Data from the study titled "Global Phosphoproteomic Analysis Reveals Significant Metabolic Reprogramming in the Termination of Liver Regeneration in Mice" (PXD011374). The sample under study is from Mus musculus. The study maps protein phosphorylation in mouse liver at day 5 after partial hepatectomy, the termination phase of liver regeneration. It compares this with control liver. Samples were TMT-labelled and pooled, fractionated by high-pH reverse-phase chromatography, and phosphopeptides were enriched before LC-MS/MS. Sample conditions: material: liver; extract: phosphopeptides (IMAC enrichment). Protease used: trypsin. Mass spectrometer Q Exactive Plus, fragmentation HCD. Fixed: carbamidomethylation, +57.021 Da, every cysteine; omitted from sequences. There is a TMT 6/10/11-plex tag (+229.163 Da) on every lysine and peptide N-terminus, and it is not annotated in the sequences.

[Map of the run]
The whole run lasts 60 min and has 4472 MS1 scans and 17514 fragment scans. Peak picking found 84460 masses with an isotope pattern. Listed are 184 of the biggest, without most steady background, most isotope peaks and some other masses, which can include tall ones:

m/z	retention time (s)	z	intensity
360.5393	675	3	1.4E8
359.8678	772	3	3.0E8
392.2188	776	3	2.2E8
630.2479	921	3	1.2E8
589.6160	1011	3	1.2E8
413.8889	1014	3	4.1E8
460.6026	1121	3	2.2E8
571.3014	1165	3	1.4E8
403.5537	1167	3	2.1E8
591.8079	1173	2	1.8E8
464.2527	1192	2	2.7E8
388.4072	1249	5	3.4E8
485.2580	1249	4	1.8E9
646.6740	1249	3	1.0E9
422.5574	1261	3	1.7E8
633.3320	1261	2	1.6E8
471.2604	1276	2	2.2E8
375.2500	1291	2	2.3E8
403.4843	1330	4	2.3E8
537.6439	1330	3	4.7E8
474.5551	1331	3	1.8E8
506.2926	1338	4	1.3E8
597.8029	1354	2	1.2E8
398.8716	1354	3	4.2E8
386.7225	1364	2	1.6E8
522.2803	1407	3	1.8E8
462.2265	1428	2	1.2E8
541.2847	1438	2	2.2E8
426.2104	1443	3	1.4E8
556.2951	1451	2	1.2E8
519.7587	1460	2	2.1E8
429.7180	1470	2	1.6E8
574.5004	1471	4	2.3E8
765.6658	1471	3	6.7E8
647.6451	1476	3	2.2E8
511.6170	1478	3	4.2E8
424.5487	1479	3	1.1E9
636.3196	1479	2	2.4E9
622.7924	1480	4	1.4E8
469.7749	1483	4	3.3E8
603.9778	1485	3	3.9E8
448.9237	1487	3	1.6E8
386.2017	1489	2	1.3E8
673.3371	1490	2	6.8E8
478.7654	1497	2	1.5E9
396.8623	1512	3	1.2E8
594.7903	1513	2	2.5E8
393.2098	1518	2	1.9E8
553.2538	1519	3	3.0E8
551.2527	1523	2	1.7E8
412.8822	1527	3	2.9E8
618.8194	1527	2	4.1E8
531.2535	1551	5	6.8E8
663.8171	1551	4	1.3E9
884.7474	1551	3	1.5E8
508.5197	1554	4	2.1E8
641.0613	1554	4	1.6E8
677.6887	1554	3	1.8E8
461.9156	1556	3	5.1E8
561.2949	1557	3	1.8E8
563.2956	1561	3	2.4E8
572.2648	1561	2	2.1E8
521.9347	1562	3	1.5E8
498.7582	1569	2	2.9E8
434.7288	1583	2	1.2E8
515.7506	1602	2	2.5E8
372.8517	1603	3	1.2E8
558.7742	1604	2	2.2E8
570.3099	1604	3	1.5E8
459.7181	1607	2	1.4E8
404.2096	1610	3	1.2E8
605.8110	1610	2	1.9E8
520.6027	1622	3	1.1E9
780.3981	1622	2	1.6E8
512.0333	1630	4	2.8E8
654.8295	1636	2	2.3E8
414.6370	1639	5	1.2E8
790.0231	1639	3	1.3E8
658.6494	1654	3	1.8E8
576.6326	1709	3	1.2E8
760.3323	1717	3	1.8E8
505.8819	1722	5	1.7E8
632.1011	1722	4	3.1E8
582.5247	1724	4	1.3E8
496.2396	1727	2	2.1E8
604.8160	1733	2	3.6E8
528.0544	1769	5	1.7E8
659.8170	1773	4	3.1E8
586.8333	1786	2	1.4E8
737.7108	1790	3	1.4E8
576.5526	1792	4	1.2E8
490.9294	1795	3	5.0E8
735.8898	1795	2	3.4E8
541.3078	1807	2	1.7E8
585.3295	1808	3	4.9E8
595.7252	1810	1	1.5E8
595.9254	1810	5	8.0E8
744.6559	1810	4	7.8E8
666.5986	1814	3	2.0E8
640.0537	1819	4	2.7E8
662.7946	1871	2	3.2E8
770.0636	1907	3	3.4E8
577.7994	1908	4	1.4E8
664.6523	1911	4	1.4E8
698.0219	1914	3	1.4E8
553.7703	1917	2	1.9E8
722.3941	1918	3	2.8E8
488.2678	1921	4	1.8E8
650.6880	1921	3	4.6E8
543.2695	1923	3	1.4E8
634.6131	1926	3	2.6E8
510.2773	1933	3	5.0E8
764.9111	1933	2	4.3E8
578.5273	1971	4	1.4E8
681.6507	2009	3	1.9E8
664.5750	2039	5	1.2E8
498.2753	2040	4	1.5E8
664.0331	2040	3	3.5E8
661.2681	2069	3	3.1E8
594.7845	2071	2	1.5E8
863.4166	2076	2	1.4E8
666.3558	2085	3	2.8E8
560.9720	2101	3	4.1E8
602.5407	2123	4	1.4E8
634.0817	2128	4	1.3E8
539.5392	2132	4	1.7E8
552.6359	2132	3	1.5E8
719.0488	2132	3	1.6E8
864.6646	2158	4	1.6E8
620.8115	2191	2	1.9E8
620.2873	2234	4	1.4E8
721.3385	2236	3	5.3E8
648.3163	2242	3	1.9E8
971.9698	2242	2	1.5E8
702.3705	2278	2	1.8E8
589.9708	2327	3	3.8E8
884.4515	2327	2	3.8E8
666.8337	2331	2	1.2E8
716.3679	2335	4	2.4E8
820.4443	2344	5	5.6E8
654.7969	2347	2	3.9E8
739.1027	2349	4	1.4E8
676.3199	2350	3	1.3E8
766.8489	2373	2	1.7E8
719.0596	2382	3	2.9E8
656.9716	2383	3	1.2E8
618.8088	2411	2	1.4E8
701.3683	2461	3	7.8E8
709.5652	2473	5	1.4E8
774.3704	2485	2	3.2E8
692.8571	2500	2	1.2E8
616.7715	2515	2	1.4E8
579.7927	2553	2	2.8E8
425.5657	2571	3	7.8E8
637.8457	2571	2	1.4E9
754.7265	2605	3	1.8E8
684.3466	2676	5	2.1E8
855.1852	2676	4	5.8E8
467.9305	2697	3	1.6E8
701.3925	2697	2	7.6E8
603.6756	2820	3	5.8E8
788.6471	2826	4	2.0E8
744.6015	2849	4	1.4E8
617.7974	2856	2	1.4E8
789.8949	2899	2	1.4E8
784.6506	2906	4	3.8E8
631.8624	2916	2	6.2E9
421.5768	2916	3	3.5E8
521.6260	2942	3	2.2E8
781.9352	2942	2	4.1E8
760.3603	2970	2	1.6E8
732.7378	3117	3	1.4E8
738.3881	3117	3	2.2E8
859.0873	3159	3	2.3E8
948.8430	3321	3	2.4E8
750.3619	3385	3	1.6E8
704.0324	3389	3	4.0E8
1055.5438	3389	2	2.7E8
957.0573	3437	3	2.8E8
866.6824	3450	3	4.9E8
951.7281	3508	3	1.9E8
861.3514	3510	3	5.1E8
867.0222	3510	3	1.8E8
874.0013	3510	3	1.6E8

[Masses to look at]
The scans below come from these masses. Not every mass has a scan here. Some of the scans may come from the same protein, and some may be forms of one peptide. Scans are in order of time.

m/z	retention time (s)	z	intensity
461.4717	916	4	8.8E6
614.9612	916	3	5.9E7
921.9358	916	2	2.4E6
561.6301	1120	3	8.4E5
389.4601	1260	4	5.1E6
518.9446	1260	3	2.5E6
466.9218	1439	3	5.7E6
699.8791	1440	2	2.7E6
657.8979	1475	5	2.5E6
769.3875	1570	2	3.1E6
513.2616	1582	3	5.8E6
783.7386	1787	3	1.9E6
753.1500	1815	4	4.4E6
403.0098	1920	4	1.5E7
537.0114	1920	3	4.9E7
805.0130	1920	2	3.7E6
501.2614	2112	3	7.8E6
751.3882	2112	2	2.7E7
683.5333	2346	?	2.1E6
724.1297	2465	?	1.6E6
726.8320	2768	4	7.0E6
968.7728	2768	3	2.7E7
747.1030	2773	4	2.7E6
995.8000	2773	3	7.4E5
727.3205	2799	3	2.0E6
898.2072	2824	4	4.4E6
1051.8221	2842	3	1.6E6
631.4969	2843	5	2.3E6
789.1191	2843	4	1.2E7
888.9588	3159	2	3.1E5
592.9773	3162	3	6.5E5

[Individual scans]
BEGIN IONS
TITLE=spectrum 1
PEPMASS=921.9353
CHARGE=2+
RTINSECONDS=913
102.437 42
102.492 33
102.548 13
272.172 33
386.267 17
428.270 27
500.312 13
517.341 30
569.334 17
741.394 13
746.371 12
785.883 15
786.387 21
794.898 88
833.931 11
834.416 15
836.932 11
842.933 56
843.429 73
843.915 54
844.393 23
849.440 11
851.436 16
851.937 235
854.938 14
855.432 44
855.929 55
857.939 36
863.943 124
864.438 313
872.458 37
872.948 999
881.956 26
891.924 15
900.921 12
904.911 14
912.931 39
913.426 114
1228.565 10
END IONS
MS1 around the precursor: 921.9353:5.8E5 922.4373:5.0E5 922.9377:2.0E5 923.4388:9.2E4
Labelled peaks: {"y2": 272.172, "y3": 428.270, "y6": 741.394, "b1": 386.267, "b2": 500.312, "b3-H2O": 569.334, "b13-H3PO4++": 785.883, "precursor-H3PO4++": 872.948, "precursor-H2O++": 912.931, "precursor-NH3++": 913.426, "b13-H3PO4++ M+1": 786.387}
Ranking:
#1 RNSSSSSS[Phospho]PSERPR (0.35)
#2 RNS[Phospho]SSSSSPSERPR (0.20)
#3 RNSSSSS[Phospho]SPSERPR (0.10)
#4 RNSS[Phospho]SSSSPSERPR (0.10)
These differ only in where the modification sits.
Source protein: Echinoderm microtubule-associated protein-like 3 (Eml3, Q8VC03), if the peptide is right

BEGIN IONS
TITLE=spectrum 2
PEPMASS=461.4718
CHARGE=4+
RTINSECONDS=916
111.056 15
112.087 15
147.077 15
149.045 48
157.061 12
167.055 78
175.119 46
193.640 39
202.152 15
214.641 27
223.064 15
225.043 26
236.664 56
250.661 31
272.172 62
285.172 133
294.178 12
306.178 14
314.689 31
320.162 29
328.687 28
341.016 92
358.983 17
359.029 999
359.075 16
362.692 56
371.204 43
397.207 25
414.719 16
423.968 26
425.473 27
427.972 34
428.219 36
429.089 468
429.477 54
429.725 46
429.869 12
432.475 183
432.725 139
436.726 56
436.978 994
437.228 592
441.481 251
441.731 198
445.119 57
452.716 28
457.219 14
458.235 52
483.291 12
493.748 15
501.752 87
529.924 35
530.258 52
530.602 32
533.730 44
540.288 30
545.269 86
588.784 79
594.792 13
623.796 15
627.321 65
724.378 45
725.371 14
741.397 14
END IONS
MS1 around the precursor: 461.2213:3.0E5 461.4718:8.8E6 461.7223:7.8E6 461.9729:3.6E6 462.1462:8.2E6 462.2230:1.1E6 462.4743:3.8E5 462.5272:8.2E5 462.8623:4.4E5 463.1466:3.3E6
Labelled peaks: {"y1": 175.119, "y2": 272.172, "y3++": 214.641, "y6": 741.397, "y6++": 371.204, "y7++": 414.719, "y8++": 458.235, "y9++": 501.752, "y10++": 545.269, "y11++": 588.784, "b1++": 193.640, "b2++": 250.661, "y4-NH3": 540.288, "y5-NH3": 627.321, "y6-NH3": 724.378, "y6-NH3++": 362.692, "b2-NH3": 483.291, "b3-H3PO4++": 285.172, "b4-H3PO4++": 328.687, "b10-H3PO4++": 594.792, "precursor-H3PO4++++": 436.978, "precursor-NH3++++": 457.219, "imm R-NH3": 112.087, "precursor-H3PO4++++ M+1": 437.228}
Ranking:
#1 RNS[Phospho]SSSSSPSERPR (0.85)
#2 RNSS[Phospho]SSSSPSERPR (0.10)
These differ only in where the modification sits.
Source protein: Echinoderm microtubule-associated protein-like 3 (Eml3, Q8VC03)

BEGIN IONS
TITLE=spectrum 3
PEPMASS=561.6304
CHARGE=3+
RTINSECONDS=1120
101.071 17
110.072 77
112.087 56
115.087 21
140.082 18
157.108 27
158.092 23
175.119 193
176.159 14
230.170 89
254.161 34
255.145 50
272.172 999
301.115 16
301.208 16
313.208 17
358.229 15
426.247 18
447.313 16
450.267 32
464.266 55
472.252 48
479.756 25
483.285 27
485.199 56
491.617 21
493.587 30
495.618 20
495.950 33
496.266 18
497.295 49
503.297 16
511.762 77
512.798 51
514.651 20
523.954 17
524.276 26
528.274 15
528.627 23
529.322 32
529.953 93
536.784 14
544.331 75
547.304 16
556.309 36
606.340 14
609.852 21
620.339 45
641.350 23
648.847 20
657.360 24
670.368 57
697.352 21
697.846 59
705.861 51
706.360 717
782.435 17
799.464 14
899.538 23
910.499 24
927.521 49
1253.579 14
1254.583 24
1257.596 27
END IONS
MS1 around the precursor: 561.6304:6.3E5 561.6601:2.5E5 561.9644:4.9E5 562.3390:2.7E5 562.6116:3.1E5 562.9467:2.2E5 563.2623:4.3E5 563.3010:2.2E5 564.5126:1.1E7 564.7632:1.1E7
Labelled peaks: {"y1": 175.119, "y2": 272.172, "b5": 799.464, "b6": 927.521, "b6++": 464.266, "b8++": 556.309, "b9++": 620.339, "b10++": 648.847, "b11++": 706.360, "y1-H2O": 157.108, "y1-NH3": 158.092, "y2-H2O": 254.161, "y2-NH3": 255.145, "b5-NH3": 782.435, "b6-NH3": 910.499, "b8-H2O++": 547.304, "b11-H2O++": 697.352, "b11-NH3++": 697.846, "internal-QGD": 301.115, "internal-PSQGD": 485.199, "imm Q": 101.071, "imm R-NH3": 112.087, "whole tag": 230.170}
Ranking:
#1 TRPSQQPSQGDPR (0.99)
Source protein: Calcium/manganese antiporter SLC30A10 (Slc30a10, Q3UVU3)

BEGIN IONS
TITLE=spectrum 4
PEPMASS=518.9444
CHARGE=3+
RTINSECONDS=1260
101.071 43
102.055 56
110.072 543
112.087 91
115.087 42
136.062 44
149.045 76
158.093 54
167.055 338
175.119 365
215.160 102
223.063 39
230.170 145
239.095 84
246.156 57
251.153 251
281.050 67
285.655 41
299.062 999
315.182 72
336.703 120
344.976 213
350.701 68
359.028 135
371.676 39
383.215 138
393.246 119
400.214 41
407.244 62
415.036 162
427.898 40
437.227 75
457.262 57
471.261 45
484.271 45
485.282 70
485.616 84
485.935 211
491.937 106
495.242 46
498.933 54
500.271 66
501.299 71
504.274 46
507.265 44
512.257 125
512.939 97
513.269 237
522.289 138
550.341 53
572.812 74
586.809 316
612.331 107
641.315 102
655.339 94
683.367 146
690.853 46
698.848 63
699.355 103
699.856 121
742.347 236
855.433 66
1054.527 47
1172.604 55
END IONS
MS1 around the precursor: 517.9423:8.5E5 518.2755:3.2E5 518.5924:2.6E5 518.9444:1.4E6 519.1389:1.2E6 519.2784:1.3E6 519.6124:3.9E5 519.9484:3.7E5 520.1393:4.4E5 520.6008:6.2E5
Labelled peaks: {"y1": 175.119, "y2": 246.156, "y3": 383.215, "y4": 512.257, "y6": 742.347, "y6++": 371.676, "y7": 855.433, "y9": 1054.527, "b2": 501.299, "b2++": 251.153, "b3++": 315.182, "b4++": 350.701, "b5++": 407.244, "b7++": 522.289, "b8": 1172.604, "b8++": 586.809, "b9++": 655.339, "b10++": 690.853, "y1-NH3": 158.093, "b2-NH3": 484.271, "b3-NH3": 612.331, "b4-NH3": 683.367, "precursor-H2O+++": 512.939, "precursor-NH3+++": 513.269, "imm Q": 101.071, "imm E": 102.055, "imm H": 110.072, "imm R-NH3": 112.087, "whole tag": 230.170}
Ranking:
#1 RDQALTEEHAR (0.99)
Source protein: Alpha-actinin-1 (Actn1, Q7TPR4)

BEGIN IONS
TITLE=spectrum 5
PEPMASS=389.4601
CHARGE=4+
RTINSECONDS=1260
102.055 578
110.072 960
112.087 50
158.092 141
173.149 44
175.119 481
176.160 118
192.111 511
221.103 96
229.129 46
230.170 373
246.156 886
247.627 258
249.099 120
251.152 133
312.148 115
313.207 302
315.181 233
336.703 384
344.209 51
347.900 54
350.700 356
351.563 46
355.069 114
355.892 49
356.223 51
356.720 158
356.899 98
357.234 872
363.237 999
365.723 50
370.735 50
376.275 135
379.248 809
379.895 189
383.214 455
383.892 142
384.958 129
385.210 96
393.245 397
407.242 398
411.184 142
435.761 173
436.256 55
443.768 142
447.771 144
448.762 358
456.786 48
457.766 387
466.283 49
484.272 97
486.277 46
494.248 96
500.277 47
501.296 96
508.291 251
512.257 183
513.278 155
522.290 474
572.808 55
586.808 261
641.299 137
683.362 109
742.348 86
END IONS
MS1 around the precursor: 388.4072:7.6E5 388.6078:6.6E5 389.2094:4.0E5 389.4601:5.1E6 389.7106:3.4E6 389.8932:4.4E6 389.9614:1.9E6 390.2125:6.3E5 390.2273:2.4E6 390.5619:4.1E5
The same neutral mass as scan 4, in a different charge state and at about the same time. Shared peaks include scan 4's b5++, b7++, b8++, y1, y2, y3, y4 and y6.
Labelled peaks: {"y1": 175.119, "y2": 246.156, "y3": 383.214, "y3++": 192.111, "y4": 512.257, "y5": 641.299, "y6": 742.348, "b2": 501.296, "b2++": 251.152, "b3++": 315.181, "b4++": 350.700, "b5++": 407.242, "b6++": 457.766, "b7++": 522.290, "b8++": 586.808, "y1-NH3": 158.092, "y2-NH3": 229.129, "y4-H2O": 494.248, "y4-H2O++": 247.627, "y5-H2O++": 312.148, "b2-NH3": 484.272, "b4-NH3": 683.362, "b6-H2O++": 448.762, "b7-H2O++": 513.278, "precursor-H2O++++": 384.958, "imm E": 102.055, "imm H": 110.072, "imm R-NH3": 112.087, "whole tag": 230.170, "precursor-H2O++++ M+1": 385.210}
Ranking:
#1 RDQALTEEHAR (0.99)
Source protein: Alpha-actinin-1 (Actn1, Q7TPR4)

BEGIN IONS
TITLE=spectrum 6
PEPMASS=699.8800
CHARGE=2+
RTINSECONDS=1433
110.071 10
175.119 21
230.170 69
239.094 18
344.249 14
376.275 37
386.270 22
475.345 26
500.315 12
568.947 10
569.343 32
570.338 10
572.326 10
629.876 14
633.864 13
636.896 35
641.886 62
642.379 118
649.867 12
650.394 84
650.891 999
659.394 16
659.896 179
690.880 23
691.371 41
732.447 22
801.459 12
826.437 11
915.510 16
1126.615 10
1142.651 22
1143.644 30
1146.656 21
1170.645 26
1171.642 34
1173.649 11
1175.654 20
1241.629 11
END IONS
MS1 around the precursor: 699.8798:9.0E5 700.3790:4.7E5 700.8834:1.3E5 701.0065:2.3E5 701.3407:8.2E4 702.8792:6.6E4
Labelled peaks: {"y1": 376.275, "y2": 475.345, "y4": 732.447, "b1": 386.270, "b2": 500.315, "y5-H3PO4": 801.459, "y6-H3PO4": 915.510, "b5-H3PO4": 826.437, "precursor-H3PO4++": 650.891, "precursor-H2O++": 690.880, "precursor-NH3++": 691.371, "whole tag": 230.170}
Ranking:
#1 RNS[Phospho]QEVK (0.99)
Source protein: Apolipoprotein B receptor (Apobr, Q8VBT6)

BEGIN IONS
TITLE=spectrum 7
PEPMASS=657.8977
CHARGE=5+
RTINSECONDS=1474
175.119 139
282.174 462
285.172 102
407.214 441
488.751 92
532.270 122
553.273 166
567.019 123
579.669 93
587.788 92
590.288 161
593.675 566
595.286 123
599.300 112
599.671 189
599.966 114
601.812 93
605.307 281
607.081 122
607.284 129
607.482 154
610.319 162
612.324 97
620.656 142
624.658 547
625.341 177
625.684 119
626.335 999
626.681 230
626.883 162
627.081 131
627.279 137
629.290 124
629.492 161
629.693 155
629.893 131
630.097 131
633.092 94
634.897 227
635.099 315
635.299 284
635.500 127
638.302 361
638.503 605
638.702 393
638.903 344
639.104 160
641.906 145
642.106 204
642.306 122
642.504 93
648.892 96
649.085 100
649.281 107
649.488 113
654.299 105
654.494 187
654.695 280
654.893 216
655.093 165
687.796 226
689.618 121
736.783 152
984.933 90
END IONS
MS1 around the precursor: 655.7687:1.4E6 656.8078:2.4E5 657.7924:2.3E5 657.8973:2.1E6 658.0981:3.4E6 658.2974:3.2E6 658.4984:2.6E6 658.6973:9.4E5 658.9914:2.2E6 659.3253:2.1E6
Labelled peaks: none made
Ranking: none found

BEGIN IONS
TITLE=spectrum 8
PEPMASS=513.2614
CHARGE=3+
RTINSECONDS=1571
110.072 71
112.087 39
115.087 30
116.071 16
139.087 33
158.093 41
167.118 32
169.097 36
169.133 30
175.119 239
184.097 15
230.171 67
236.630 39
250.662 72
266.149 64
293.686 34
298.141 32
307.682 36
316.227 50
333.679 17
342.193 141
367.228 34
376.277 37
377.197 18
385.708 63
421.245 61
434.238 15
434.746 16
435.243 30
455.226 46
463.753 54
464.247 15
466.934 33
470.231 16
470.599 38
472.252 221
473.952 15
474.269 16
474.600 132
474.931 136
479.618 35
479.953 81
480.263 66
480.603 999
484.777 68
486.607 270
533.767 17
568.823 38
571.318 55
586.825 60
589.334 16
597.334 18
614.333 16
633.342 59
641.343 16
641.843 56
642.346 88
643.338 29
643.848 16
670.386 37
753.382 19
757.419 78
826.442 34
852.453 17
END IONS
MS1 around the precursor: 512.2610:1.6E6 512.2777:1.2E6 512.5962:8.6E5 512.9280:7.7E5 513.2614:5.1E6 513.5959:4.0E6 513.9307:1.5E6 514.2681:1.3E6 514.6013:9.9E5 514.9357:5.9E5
Labelled peaks: {"y1": 175.119, "y4": 472.252, "y4++": 236.630, "y5": 571.318, "y6": 670.386, "y7": 757.419, "b2++": 250.662, "b3++": 307.682, "b7++": 533.767, "y1-NH3": 158.093, "y4-NH3": 455.226, "y8-H3PO4": 826.442, "b3-NH3": 597.334, "b4-H3PO4++": 342.193, "b5-H3PO4++": 385.708, "b6-H3PO4++": 435.243, "b7-H3PO4++": 484.777, "b9-H3PO4++": 568.823, "b10-H3PO4++": 633.342, "precursor-H3PO4+++": 480.603, "internal-PA": 169.097, "internal-PAE": 298.141, "imm R-NH3": 112.087, "whole tag": 230.171}
Ranking:
#1 NRNS[Phospho]SVVPAER (0.98)
Source protein: Receptor-type tyrosine-protein phosphatase gamma (Ptprg, Q05909)

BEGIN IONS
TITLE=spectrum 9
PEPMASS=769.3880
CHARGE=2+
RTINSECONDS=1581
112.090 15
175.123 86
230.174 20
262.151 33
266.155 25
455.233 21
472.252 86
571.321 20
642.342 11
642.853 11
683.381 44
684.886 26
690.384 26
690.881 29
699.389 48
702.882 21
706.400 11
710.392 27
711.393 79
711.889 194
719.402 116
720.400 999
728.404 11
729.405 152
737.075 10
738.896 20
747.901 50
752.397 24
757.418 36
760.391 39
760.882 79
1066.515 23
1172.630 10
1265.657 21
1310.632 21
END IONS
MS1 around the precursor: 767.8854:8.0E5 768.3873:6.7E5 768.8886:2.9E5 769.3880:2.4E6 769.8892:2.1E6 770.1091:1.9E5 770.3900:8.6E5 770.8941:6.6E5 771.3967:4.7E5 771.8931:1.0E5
The same neutral mass as scan 8, at another charge and at about the same time. Shared peaks include that scan's y4, y5 and y7.
Labelled peaks: {"y4": 472.252, "y5": 571.321, "y7": 757.418, "b7": 1066.515, "y4-NH3": 455.233, "b4-H3PO4": 683.381, "b10-H3PO4": 1265.657, "precursor-H3PO4++": 720.400, "precursor-H2O++": 760.391, "precursor-NH3++": 760.882}
Ranking:
#1 NRNS[Phospho]SVVPAER (0.90)
Source protein: Receptor-type tyrosine-protein phosphatase gamma (Ptprg, Q05909)

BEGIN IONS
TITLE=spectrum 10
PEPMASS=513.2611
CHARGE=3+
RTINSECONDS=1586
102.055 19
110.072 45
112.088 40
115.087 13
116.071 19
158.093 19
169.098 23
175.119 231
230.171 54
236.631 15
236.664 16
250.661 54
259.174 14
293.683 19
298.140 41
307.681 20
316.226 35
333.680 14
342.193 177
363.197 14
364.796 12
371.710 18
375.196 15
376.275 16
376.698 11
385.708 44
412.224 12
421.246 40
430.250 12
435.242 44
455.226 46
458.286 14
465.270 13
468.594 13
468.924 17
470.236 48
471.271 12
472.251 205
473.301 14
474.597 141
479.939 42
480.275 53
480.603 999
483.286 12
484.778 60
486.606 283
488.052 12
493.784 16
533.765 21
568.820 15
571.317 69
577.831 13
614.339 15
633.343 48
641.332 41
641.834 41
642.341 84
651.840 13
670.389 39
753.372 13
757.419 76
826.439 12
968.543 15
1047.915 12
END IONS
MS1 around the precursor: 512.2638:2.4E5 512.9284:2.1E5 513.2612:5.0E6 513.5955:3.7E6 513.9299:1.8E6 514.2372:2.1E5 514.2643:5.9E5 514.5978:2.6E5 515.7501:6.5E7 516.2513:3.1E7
Same neutral mass as scan 9, in a different charge state and at about the same time. The peaks in common include that scan's y4, y5 and y7.
Labelled peaks: {"y1": 175.119, "y3": 375.196, "y4": 472.251, "y4++": 236.631, "y5": 571.317, "y6": 670.389, "y7": 757.419, "b2++": 250.661, "b3++": 307.681, "b7++": 533.765, "y1-NH3": 158.093, "y4-NH3": 455.226, "y8-H3PO4": 826.439, "b2-NH3": 483.286, "b4-H3PO4++": 342.193, "b5-H3PO4++": 385.708, "b6-H3PO4++": 435.242, "b7-H3PO4": 968.543, "b7-H3PO4++": 484.778, "b9-H3PO4++": 568.820, "b10-H3PO4++": 633.343, "precursor-H3PO4+++": 480.603, "internal-PA": 169.098, "internal-PAE": 298.140, "imm E": 102.055, "imm R-NH3": 112.088, "whole tag": 230.171}
Ranking:
#1 NRNS[Phospho]SVVPAER (0.99)
Source protein: Receptor-type tyrosine-protein phosphatase gamma (Ptprg, Q05909)

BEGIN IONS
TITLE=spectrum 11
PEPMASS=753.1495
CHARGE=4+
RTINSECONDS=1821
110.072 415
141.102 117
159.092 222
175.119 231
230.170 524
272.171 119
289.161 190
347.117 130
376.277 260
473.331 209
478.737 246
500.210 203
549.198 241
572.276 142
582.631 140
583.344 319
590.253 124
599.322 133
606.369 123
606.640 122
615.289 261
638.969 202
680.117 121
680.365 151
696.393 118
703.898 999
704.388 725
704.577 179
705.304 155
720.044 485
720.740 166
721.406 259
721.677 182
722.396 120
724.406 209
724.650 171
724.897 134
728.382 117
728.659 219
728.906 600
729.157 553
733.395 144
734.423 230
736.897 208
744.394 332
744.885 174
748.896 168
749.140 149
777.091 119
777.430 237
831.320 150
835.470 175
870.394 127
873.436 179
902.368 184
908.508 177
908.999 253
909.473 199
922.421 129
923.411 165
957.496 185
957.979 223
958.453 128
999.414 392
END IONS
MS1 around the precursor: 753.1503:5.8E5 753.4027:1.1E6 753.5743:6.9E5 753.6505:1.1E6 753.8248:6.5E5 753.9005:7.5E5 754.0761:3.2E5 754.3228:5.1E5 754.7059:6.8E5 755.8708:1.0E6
Labelled peaks: {"y1": 376.277, "y3": 606.369, "y4": 734.423, "y5": 835.470, "y8++": 599.322, "y17+++": 777.091, "b4-H3PO4": 583.344, "precursor-H3PO4++++": 728.659, "precursor-NH3++++": 748.896, "imm H": 110.072, "whole tag": 230.170, "precursor-H3PO4++++ M+1": 728.906, "precursor-H3PO4++++ M+2": 729.157, "y17+++ M+1": 777.430}
Ranking:
#1 NLGS[Phospho]PPKSPTHASPQHTQTEK (0.55)
Source protein: Bridge-like lipid transfer protein family member 3B (Bltp3b, A2RSJ4), if the peptide is right

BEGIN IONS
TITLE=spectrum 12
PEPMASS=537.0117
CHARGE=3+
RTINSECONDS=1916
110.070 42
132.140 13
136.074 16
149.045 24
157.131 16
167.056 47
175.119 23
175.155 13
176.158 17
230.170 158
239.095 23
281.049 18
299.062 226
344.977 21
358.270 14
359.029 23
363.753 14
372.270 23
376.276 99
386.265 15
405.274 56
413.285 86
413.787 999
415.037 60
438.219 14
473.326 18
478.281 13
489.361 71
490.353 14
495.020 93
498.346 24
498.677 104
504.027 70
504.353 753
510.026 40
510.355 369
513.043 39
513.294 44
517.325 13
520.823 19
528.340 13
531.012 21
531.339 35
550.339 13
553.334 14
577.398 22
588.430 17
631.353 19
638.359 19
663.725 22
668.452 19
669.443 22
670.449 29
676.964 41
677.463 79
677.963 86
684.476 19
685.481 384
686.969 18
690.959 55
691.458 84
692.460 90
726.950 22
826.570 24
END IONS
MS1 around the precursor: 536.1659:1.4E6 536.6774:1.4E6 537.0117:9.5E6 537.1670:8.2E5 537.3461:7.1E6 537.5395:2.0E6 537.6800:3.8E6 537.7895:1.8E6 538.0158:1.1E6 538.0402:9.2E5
Labelled peaks: {"y1": 376.276, "y2": 489.361, "y3": 588.430, "y4": 685.481, "b2++": 372.270, "y4-NH3": 668.452, "b2-NH3++": 363.753, "b3-H3PO4": 826.570, "b3-H3PO4++": 413.787, "precursor-H3PO4+++": 504.353, "precursor-H2O+++": 531.012, "precursor-NH3+++": 531.339, "whole tag": 230.170}
Ranking:
#1 RKT[Phospho]PVLK (0.99)
Source protein: Hepatoma-derived growth factor-related protein 2 (Hdgfl2, Q3UMU9)

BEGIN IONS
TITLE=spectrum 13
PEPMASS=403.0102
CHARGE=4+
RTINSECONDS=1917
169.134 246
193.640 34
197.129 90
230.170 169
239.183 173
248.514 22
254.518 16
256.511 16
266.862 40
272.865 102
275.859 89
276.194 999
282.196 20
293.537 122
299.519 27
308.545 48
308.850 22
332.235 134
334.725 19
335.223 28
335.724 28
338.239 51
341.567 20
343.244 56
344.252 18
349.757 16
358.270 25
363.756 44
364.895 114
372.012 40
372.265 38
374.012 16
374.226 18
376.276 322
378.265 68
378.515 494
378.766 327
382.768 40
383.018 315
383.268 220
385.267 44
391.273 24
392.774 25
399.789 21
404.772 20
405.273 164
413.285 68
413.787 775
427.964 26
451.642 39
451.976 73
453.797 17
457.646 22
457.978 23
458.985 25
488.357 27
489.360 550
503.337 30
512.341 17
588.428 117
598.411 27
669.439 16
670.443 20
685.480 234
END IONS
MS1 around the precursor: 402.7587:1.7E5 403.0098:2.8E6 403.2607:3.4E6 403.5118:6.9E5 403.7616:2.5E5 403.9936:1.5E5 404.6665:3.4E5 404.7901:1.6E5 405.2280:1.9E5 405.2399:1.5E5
Same neutral mass as scan 12, at another charge and at about the same time. The peaks in common include scan 12's b2++, y1, y2, y3 and y4.
Labelled peaks: {"y1": 376.276, "y2": 489.360, "y3": 588.428, "y4": 685.480, "y4++": 343.244, "b1++": 193.640, "b2++": 372.265, "b2+++": 248.514, "b3+++": 308.850, "b5+++": 374.226, "b2-NH3++": 363.756, "b3-H3PO4++": 413.787, "precursor-H3PO4++++": 378.515, "whole tag": 230.170, "precursor-H3PO4++++ M+1": 378.766}
Ranking:
#1 RKT[Phospho]PVLK (0.99)
Source protein: Hepatoma-derived growth factor-related protein 2 (Hdgfl2, Q3UMU9)

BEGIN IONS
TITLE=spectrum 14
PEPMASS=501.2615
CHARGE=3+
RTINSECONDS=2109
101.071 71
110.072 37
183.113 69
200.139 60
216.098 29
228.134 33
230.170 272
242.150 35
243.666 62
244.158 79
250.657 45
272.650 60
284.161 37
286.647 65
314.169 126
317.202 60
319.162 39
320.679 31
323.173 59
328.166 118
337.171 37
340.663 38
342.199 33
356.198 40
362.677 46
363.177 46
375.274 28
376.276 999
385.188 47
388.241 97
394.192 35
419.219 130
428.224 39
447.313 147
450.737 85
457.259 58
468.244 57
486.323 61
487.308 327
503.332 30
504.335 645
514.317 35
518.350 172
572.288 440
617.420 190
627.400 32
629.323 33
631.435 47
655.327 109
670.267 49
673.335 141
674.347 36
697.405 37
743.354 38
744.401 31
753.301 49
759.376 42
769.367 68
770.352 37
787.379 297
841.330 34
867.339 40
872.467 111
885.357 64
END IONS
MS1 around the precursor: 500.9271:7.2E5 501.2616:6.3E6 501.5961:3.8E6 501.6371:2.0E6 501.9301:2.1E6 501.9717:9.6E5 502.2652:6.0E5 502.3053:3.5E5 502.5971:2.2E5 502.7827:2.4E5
Labelled peaks: {"y1": 376.276, "y2": 504.335, "y3": 617.420, "b1": 317.202, "b2": 388.241, "b4": 670.267, "b6": 885.357, "y2-H2O": 486.323, "y2-NH3": 487.308, "y2-NH3++": 244.158, "b3-H3PO4": 457.259, "b4-H3PO4": 572.288, "b5-H3PO4": 673.335, "b5-H2O": 753.301, "b6-H3PO4": 787.379, "b6-H2O": 867.339, "internal-NL-CO": 200.139, "internal-TN": 216.098, "internal-NL": 228.134, "internal-LQ": 242.150, "imm Q": 101.071, "whole tag": 230.170}
Ranking:
#1 SAS[Phospho]DTNLQK (0.99)
Source protein: Bridge-like lipid transfer protein family member 3B (Bltp3b, A2RSJ4)

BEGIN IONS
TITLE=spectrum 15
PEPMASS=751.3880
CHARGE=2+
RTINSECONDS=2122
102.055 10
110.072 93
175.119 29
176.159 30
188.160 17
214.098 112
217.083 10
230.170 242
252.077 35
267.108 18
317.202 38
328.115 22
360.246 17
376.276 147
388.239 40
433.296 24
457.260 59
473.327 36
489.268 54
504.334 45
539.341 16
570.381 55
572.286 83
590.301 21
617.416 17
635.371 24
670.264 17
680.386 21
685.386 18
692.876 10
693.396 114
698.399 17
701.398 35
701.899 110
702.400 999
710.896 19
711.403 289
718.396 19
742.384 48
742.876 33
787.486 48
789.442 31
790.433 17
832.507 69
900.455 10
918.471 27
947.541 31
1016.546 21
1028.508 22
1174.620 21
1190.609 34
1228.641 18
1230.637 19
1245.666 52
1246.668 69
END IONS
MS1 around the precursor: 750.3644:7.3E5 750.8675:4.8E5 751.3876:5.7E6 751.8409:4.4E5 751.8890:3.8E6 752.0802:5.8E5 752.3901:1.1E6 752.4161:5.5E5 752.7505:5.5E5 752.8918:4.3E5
Same neutral mass as scan 14, at another charge and at about the same time. The peaks in common include scan 14's b1, b2, b4, y1, y2 and y3.
Labelled peaks: {"y1": 376.276, "y2": 504.334, "y3": 617.416, "y5": 832.507, "y6": 947.541, "b1": 317.202, "b2": 388.239, "b4": 670.264, "b3-H3PO4": 457.260, "b4-H3PO4": 572.286, "b7-H3PO4": 900.455, "a2": 360.246, "precursor-H3PO4++": 702.400, "precursor-H2O++": 742.384, "precursor-NH3++": 742.876, "internal-DT": 217.083, "whole tag": 230.170}
Ranking:
#1 SAS[Phospho]DTNLQK (0.99)
Source protein: Bridge-like lipid transfer protein family member 3B (Bltp3b, A2RSJ4)

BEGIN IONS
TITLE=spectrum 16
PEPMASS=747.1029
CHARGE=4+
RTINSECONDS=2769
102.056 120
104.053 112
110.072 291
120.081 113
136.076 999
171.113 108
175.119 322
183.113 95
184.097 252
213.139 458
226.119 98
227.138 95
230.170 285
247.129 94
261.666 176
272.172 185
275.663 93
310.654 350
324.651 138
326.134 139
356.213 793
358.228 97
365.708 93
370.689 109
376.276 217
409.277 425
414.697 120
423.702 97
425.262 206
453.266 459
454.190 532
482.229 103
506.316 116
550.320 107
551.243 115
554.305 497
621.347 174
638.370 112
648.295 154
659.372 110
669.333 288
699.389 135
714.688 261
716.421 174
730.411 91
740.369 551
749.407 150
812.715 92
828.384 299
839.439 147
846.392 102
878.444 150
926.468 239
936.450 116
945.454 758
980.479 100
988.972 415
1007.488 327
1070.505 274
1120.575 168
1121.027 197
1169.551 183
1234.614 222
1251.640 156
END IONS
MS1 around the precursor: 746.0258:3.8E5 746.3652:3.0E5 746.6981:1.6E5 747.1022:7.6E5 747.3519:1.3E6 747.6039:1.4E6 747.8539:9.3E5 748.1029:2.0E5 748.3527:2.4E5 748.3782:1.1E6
Labelled peaks: {"y1": 175.119, "y3": 425.262, "y4": 554.305, "y5": 669.333, "y6": 740.369, "y6++": 370.689, "y7": 839.439, "y8": 926.468, "y16++": 945.454, "y17++": 988.972, "y18++": 1070.505, "y19++": 1121.027, "y20++": 1169.551, "b2": 454.190, "b3": 551.243, "b4": 648.295, "b6": 846.392, "y16-H2O++": 936.450, "b2-H3PO4": 356.213, "b3-H3PO4": 453.266, "b4-H3PO4": 550.320, "b6-H2O": 828.384, "internal-VA": 171.113, "imm E": 102.056, "imm M": 104.053, "imm H": 110.072, "imm Y": 136.076, "whole tag": 230.170}
Ranking:
#1 GS[Phospho]PPPTYSPSMRPTYMSVADEHLR (0.99)
Source protein: Protein tweety homolog 2 (Ttyh2, Q3TH73)

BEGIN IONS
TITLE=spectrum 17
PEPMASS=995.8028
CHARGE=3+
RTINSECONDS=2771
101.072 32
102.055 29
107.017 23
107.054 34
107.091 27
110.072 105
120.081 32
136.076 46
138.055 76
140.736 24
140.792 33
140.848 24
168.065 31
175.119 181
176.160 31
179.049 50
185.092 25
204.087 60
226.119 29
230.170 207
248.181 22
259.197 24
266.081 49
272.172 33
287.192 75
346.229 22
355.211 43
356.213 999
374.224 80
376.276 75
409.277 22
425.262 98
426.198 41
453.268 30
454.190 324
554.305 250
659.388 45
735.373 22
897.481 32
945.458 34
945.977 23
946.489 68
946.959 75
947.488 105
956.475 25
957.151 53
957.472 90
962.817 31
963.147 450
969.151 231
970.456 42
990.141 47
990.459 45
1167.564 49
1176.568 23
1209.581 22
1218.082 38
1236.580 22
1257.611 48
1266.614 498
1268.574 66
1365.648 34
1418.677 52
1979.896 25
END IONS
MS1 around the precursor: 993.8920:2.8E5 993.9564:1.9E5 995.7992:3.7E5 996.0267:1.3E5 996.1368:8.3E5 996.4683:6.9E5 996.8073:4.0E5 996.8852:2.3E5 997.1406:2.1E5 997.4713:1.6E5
The same neutral mass as scan 16, at another charge and at about the same time. The peaks in common include scan 16's b2, y1, y3, y4 and y16++.
Labelled peaks: {"y1": 175.119, "y3": 425.262, "y4": 554.305, "y12": 1418.677, "y16++": 945.458, "y21++": 1218.082, "y22++": 1266.614, "b1": 287.192, "b2": 454.190, "y22-H2O++": 1257.611, "b2-H3PO4": 356.213, "b3-H3PO4": 453.268, "b12-H3PO4++": 735.373, "b20-H3PO4++": 1167.564, "a1": 259.197, "a2": 426.198, "precursor-H3PO4+++": 963.147, "internal-SP": 185.092, "internal-RPT": 355.211, "imm E": 102.055, "imm H": 110.072, "imm Y": 136.076, "whole tag": 230.170}
Ranking:
#1 GS[Phospho]PPPTYSPSMRPTYMSVADEHLR (0.90)
Source protein: Protein tweety homolog 2 (Ttyh2, Q3TH73)

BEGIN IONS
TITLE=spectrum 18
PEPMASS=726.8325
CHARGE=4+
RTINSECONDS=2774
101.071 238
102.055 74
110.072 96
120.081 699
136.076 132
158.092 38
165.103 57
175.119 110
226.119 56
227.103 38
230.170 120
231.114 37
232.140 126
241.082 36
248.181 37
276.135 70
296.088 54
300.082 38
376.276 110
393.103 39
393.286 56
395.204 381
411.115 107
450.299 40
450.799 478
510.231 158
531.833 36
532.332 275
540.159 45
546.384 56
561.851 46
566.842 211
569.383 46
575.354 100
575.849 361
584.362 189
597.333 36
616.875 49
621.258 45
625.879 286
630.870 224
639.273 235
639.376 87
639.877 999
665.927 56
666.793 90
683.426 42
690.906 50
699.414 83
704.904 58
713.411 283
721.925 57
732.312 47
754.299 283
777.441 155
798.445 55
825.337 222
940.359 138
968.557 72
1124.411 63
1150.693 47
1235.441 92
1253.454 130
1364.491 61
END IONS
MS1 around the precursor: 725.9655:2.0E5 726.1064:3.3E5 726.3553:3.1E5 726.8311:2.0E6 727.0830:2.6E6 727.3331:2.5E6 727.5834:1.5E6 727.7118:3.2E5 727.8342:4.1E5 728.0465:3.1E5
Labelled peaks: {"y1": 175.119, "y2": 232.140, "y3": 395.204, "y4": 510.231, "y5": 639.273, "y6": 754.299, "y7": 825.337, "y8": 940.359, "b3++": 393.286, "b4++": 450.799, "b5++": 532.332, "b6": 1150.693, "b6++": 575.849, "b7++": 639.877, "b8++": 713.411, "b9++": 777.441, "y1-NH3": 158.092, "y5-H2O": 621.258, "y10-H3PO4": 1124.411, "y11-H3PO4": 1253.454, "b6-H2O++": 566.842, "b7-H2O++": 630.870, "b8-NH3++": 704.904, "internal-QF": 276.135, "imm Q": 101.071, "imm E": 102.055, "imm F": 120.081, "imm Y": 136.076, "whole tag": 230.170}
Ranking:
#1 KVVDYSQFQES[Phospho]DDADEDYGR (0.99)
Source protein: Nuclear ubiquitous casein and cyclin-dependent kinase substrate 1 (Nucks1, Q80XU3)

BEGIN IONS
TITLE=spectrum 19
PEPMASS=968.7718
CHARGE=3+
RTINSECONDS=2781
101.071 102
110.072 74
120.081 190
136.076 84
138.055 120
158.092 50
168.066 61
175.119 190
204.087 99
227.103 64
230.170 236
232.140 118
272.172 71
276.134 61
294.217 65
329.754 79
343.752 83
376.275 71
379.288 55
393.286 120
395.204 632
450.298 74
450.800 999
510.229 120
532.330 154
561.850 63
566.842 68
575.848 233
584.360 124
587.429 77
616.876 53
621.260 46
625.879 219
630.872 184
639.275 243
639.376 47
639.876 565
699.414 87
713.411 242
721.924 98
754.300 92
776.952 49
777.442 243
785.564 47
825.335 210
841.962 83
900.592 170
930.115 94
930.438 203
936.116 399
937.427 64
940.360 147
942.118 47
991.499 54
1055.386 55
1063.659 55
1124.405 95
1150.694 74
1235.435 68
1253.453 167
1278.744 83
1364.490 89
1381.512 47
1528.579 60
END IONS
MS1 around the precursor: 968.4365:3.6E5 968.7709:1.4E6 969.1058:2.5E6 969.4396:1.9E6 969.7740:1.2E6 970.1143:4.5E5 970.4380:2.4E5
The same neutral mass as scan 18, at another charge and at about the same time. Recurring here: scan 18's y1, y2, y3, y4, y5, y6, y7 and y8.
Labelled peaks: {"y1": 175.119, "y2": 232.140, "y3": 395.204, "y4": 510.229, "y5": 639.275, "y6": 754.300, "y7": 825.335, "y8": 940.360, "y9": 1055.386, "b1": 587.429, "b1++": 294.217, "b2++": 343.752, "b3": 785.564, "b3++": 393.286, "b4": 900.592, "b4++": 450.800, "b5": 1063.659, "b5++": 532.330, "b6": 1150.694, "b6++": 575.848, "b7": 1278.744, "b7++": 639.876, "b8++": 713.411, "b9++": 777.442, "b10++": 841.962, "y1-NH3": 158.092, "y5-H2O": 621.260, "y10-H3PO4": 1124.405, "y11-H3PO4": 1253.453, "y12-H3PO4": 1381.512, "y13-H3PO4": 1528.579, "b6-H2O++": 566.842, "b7-H2O++": 630.872, "b13-H3PO4++": 991.499, "precursor-H3PO4+++": 936.116, "internal-QF": 276.134, "imm Q": 101.071, "imm F": 120.081, "imm Y": 136.076, "whole tag": 230.170}
Ranking:
#1 KVVDYSQFQES[Phospho]DDADEDYGR (0.99)
Source protein: Nuclear ubiquitous casein and cyclin-dependent kinase substrate 1 (Nucks1, Q80XU3)

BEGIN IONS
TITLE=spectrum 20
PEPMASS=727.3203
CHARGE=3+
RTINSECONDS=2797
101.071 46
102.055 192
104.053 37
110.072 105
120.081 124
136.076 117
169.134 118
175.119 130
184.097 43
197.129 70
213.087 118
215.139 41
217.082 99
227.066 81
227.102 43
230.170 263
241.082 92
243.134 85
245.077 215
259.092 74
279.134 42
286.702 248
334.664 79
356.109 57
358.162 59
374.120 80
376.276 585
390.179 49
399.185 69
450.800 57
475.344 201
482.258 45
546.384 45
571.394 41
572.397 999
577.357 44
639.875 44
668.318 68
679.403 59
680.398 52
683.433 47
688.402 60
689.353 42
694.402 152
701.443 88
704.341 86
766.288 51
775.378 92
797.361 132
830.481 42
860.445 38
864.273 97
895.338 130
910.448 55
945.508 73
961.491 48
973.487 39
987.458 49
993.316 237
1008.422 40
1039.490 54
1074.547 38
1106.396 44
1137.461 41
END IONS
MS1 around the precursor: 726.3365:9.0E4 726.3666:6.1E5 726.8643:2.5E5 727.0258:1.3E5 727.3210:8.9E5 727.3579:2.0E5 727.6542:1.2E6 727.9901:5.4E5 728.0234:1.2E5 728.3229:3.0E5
Labelled peaks: {"y1": 376.276, "y2": 475.344, "y3": 572.397, "y3++": 286.702, "y4": 701.443, "y5": 830.481, "y6": 945.508, "y7": 1074.547, "b6": 864.273, "b7": 993.316, "b8": 1106.396, "y4-H2O": 683.433, "b7-H3PO4": 895.338, "b8-H3PO4": 1008.422, "b9-H3PO4": 1137.461, "internal-PV-CO": 169.134, "internal-PV": 197.129, "internal-EL-CO": 215.139, "internal-ED-CO": 217.082, "internal-ED-H2O": 227.066, "internal-EP": 227.102, "internal-EE-H2O": 241.082, "internal-EL": 243.134, "internal-ED": 245.077, "internal-EE": 259.092, "internal-EDE-H2O": 356.109, "internal-LED": 358.162, "internal-EDE": 374.120, "imm E": 102.055, "whole tag": 230.170}
Ranking:
#1 GGS[Phospho]S[Phospho]GEELEDEEPVK (0.99)
Source protein: Hepatoma-derived growth factor-related protein 2 (Hdgfl2, Q3UMU9)

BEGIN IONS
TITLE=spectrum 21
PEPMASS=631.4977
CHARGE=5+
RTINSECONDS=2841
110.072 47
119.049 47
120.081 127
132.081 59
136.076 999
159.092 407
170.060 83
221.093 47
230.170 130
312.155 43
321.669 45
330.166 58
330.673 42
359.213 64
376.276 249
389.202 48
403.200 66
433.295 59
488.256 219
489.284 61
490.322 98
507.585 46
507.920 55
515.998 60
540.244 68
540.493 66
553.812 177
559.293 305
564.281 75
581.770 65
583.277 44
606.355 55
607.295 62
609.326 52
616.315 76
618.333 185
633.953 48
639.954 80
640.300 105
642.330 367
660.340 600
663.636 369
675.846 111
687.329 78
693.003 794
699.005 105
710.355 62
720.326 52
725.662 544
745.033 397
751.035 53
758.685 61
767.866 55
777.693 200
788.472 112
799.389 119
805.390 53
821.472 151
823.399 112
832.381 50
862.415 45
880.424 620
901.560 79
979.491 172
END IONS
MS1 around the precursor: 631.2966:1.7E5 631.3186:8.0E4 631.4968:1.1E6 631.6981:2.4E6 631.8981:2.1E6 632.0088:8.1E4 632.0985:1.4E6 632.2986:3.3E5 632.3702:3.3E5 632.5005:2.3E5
Labelled peaks: {"y1": 376.276, "y2": 433.295, "y3": 490.322, "y6": 821.472, "y8++": 553.812, "y9++": 618.333, "y10++": 675.846, "y14+++": 639.954, "y15+++": 663.636, "y16+++": 725.662, "y17+++": 758.685, "y18+++": 777.693, "b1": 359.213, "b2": 488.256, "b3": 559.293, "b4": 660.340, "b5": 823.399, "b6": 880.424, "b7": 979.491, "y9-H2O++": 609.326, "y11-H3PO4++": 710.355, "y12-H3PO4++": 767.866, "b4-H2O": 642.330, "b5-H2O": 805.390, "b6-H2O": 862.415, "internal-YG": 221.093, "imm F": 120.081, "imm Y": 136.076, "imm W": 159.092, "whole tag": 230.170}
Ranking:
#1 EEATYGVWAERDS[Phospho]DEERPSFGGK (0.99)
Source protein: Tuftelin-interacting protein 11 (Tfip11, Q9ERA6)

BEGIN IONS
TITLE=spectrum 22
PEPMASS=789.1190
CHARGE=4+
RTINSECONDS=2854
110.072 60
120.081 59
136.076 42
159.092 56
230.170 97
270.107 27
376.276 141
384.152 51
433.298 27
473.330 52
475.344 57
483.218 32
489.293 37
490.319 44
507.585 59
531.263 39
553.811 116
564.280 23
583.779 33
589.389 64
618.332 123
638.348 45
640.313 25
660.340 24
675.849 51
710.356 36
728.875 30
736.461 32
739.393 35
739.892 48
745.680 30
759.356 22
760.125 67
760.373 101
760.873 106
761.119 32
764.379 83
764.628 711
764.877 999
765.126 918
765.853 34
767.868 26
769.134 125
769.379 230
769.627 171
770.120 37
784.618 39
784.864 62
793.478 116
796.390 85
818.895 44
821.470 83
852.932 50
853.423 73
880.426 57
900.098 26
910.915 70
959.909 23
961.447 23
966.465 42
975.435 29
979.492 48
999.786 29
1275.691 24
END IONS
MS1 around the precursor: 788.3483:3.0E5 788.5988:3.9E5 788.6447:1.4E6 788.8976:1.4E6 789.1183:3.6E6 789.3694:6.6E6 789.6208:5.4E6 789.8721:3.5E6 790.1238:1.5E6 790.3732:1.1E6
Same neutral mass as scan 21, at another charge and at about the same time. The peaks in common include that scan's b7, y1, y2, y3, y6, y8++, y9++ and y10++.
Labelled peaks: {"y1": 376.276, "y2": 433.298, "y3": 490.319, "y6": 821.470, "y7++": 489.293, "y8++": 553.811, "y9++": 618.332, "y10++": 675.849, "b4": 660.340, "b6": 880.426, "b7": 979.492, "b12++": 818.895, "b14++": 959.909, "y11-H3PO4++": 710.356, "y12-H3PO4++": 767.868, "b14-H3PO4++": 910.915, "b15-H3PO4++": 975.435, "precursor-H3PO4++++": 764.628, "precursor-H2O++++": 784.618, "precursor-NH3++++": 784.864, "imm F": 120.081, "imm Y": 136.076, "imm W": 159.092, "whole tag": 230.170, "precursor-H3PO4++++ M+1": 764.877, "precursor-H3PO4++++ M+2": 765.126}
Ranking:
#1 EEATYGVWAERDS[Phospho]DEERPSFGGK (0.99)
Source protein: Tuftelin-interacting protein 11 (Tfip11, Q9ERA6)

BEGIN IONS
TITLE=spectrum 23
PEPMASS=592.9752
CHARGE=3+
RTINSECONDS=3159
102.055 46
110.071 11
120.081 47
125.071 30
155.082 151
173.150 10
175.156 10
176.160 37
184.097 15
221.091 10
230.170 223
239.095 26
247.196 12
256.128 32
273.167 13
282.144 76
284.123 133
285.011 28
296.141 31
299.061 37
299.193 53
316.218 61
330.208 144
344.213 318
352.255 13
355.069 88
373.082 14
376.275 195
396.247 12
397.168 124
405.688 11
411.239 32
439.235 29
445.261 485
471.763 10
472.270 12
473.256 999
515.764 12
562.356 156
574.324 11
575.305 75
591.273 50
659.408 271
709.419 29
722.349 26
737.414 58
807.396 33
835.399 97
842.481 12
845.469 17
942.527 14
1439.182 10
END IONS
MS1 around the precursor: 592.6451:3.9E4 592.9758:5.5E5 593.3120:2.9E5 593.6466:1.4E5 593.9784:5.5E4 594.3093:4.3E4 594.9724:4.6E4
Labelled peaks: {"y1": 376.275, "y2": 562.356, "y3": 659.408, "y3++": 330.208, "y5": 845.469, "y6": 942.527, "y6++": 471.763, "b1": 397.168, "b3": 591.273, "b5": 835.399, "y2-NH3++": 273.167, "b2-H3PO4": 396.247, "b5-H3PO4": 737.414, "a5": 807.396, "internal-PGE": 284.123, "internal-PPPF": 439.235, "imm E": 102.055, "imm F": 120.081, "whole tag": 230.170, "y6++ M+1": 472.270}
Ranking:
#1 S[Phospho]PPPFPGEPWK (0.99)
Source protein: Heat shock protein beta-8 (Hspb8, Q9JK92)

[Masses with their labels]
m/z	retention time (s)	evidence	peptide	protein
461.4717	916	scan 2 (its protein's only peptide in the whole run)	RNS[Phospho]SSSSSPSERPR (site uncertain)	Eml3 (rests on one peptide)
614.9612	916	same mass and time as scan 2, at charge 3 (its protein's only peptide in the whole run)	RNS[Phospho]SSSSSPSERPR (site uncertain)	Eml3 (rests on one peptide)
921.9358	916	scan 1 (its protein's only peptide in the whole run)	RNSSSSSS[Phospho]PSERPR (only a guess)	Eml3, if the peptide is right (rests on one peptide)
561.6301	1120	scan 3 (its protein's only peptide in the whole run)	TRPSQQPSQGDPR	Slc30a10 (rests on one peptide)
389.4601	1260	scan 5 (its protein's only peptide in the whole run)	RDQALTEEHAR	Actn1 (rests on one peptide)
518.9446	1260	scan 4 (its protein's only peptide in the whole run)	RDQALTEEHAR	Actn1 (rests on one peptide)
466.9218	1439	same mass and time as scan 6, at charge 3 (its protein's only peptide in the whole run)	RNS[Phospho]QEVK	Apobr (rests on one peptide)
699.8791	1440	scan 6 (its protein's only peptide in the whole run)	RNS[Phospho]QEVK	Apobr (rests on one peptide)
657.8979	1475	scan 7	unassigned	-
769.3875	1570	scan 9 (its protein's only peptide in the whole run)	NRNS[Phospho]SVVPAER	Ptprg (rests on one peptide)
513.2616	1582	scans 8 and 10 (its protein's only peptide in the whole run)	NRNS[Phospho]SVVPAER	Ptprg (rests on one peptide)
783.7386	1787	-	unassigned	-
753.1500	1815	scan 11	NLGS[Phospho]PPKSPTHASPQHTQTEK (uncertain)	Bltp3b, if the peptide is right
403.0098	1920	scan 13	RKT[Phospho]PVLK	Hdgfl2
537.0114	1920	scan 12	RKT[Phospho]PVLK	Hdgfl2
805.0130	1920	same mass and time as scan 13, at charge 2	RKT[Phospho]PVLK	Hdgfl2
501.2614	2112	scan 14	SAS[Phospho]DTNLQK	Bltp3b
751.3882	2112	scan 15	SAS[Phospho]DTNLQK	Bltp3b
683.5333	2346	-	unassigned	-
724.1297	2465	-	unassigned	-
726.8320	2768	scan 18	KVVDYSQFQES[Phospho]DDADEDYGR	Nucks1
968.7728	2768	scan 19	KVVDYSQFQES[Phospho]DDADEDYGR	Nucks1
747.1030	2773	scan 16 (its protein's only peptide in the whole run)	GS[Phospho]PPPTYSPSMRPTYMSVADEHLR	Ttyh2 (rests on one peptide)
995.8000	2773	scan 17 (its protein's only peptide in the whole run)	GS[Phospho]PPPTYSPSMRPTYMSVADEHLR	Ttyh2 (rests on one peptide)
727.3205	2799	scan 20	GGS[Phospho]S[Phospho]GEELEDEEPVK	Hdgfl2
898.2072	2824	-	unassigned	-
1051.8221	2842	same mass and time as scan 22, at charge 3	EEATYGVWAERDS[Phospho]DEERPSFGGK	Tfip11
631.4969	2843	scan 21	EEATYGVWAERDS[Phospho]DEERPSFGGK	Tfip11
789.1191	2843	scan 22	EEATYGVWAERDS[Phospho]DEERPSFGGK	Tfip11
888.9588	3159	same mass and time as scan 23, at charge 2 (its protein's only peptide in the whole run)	S[Phospho]PPPFPGEPWK	Hspb8 (rests on one peptide)
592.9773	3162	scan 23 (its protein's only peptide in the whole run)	S[Phospho]PPPFPGEPWK	Hspb8 (rests on one peptide)

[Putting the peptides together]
- Scans 12, 13 and 20: 2 peptides of Hepatoma-derived growth factor-related protein 2 (Hdgfl2, Q3UMU9). These scans cover residues 157-163 and 364-378 of its 669 residues.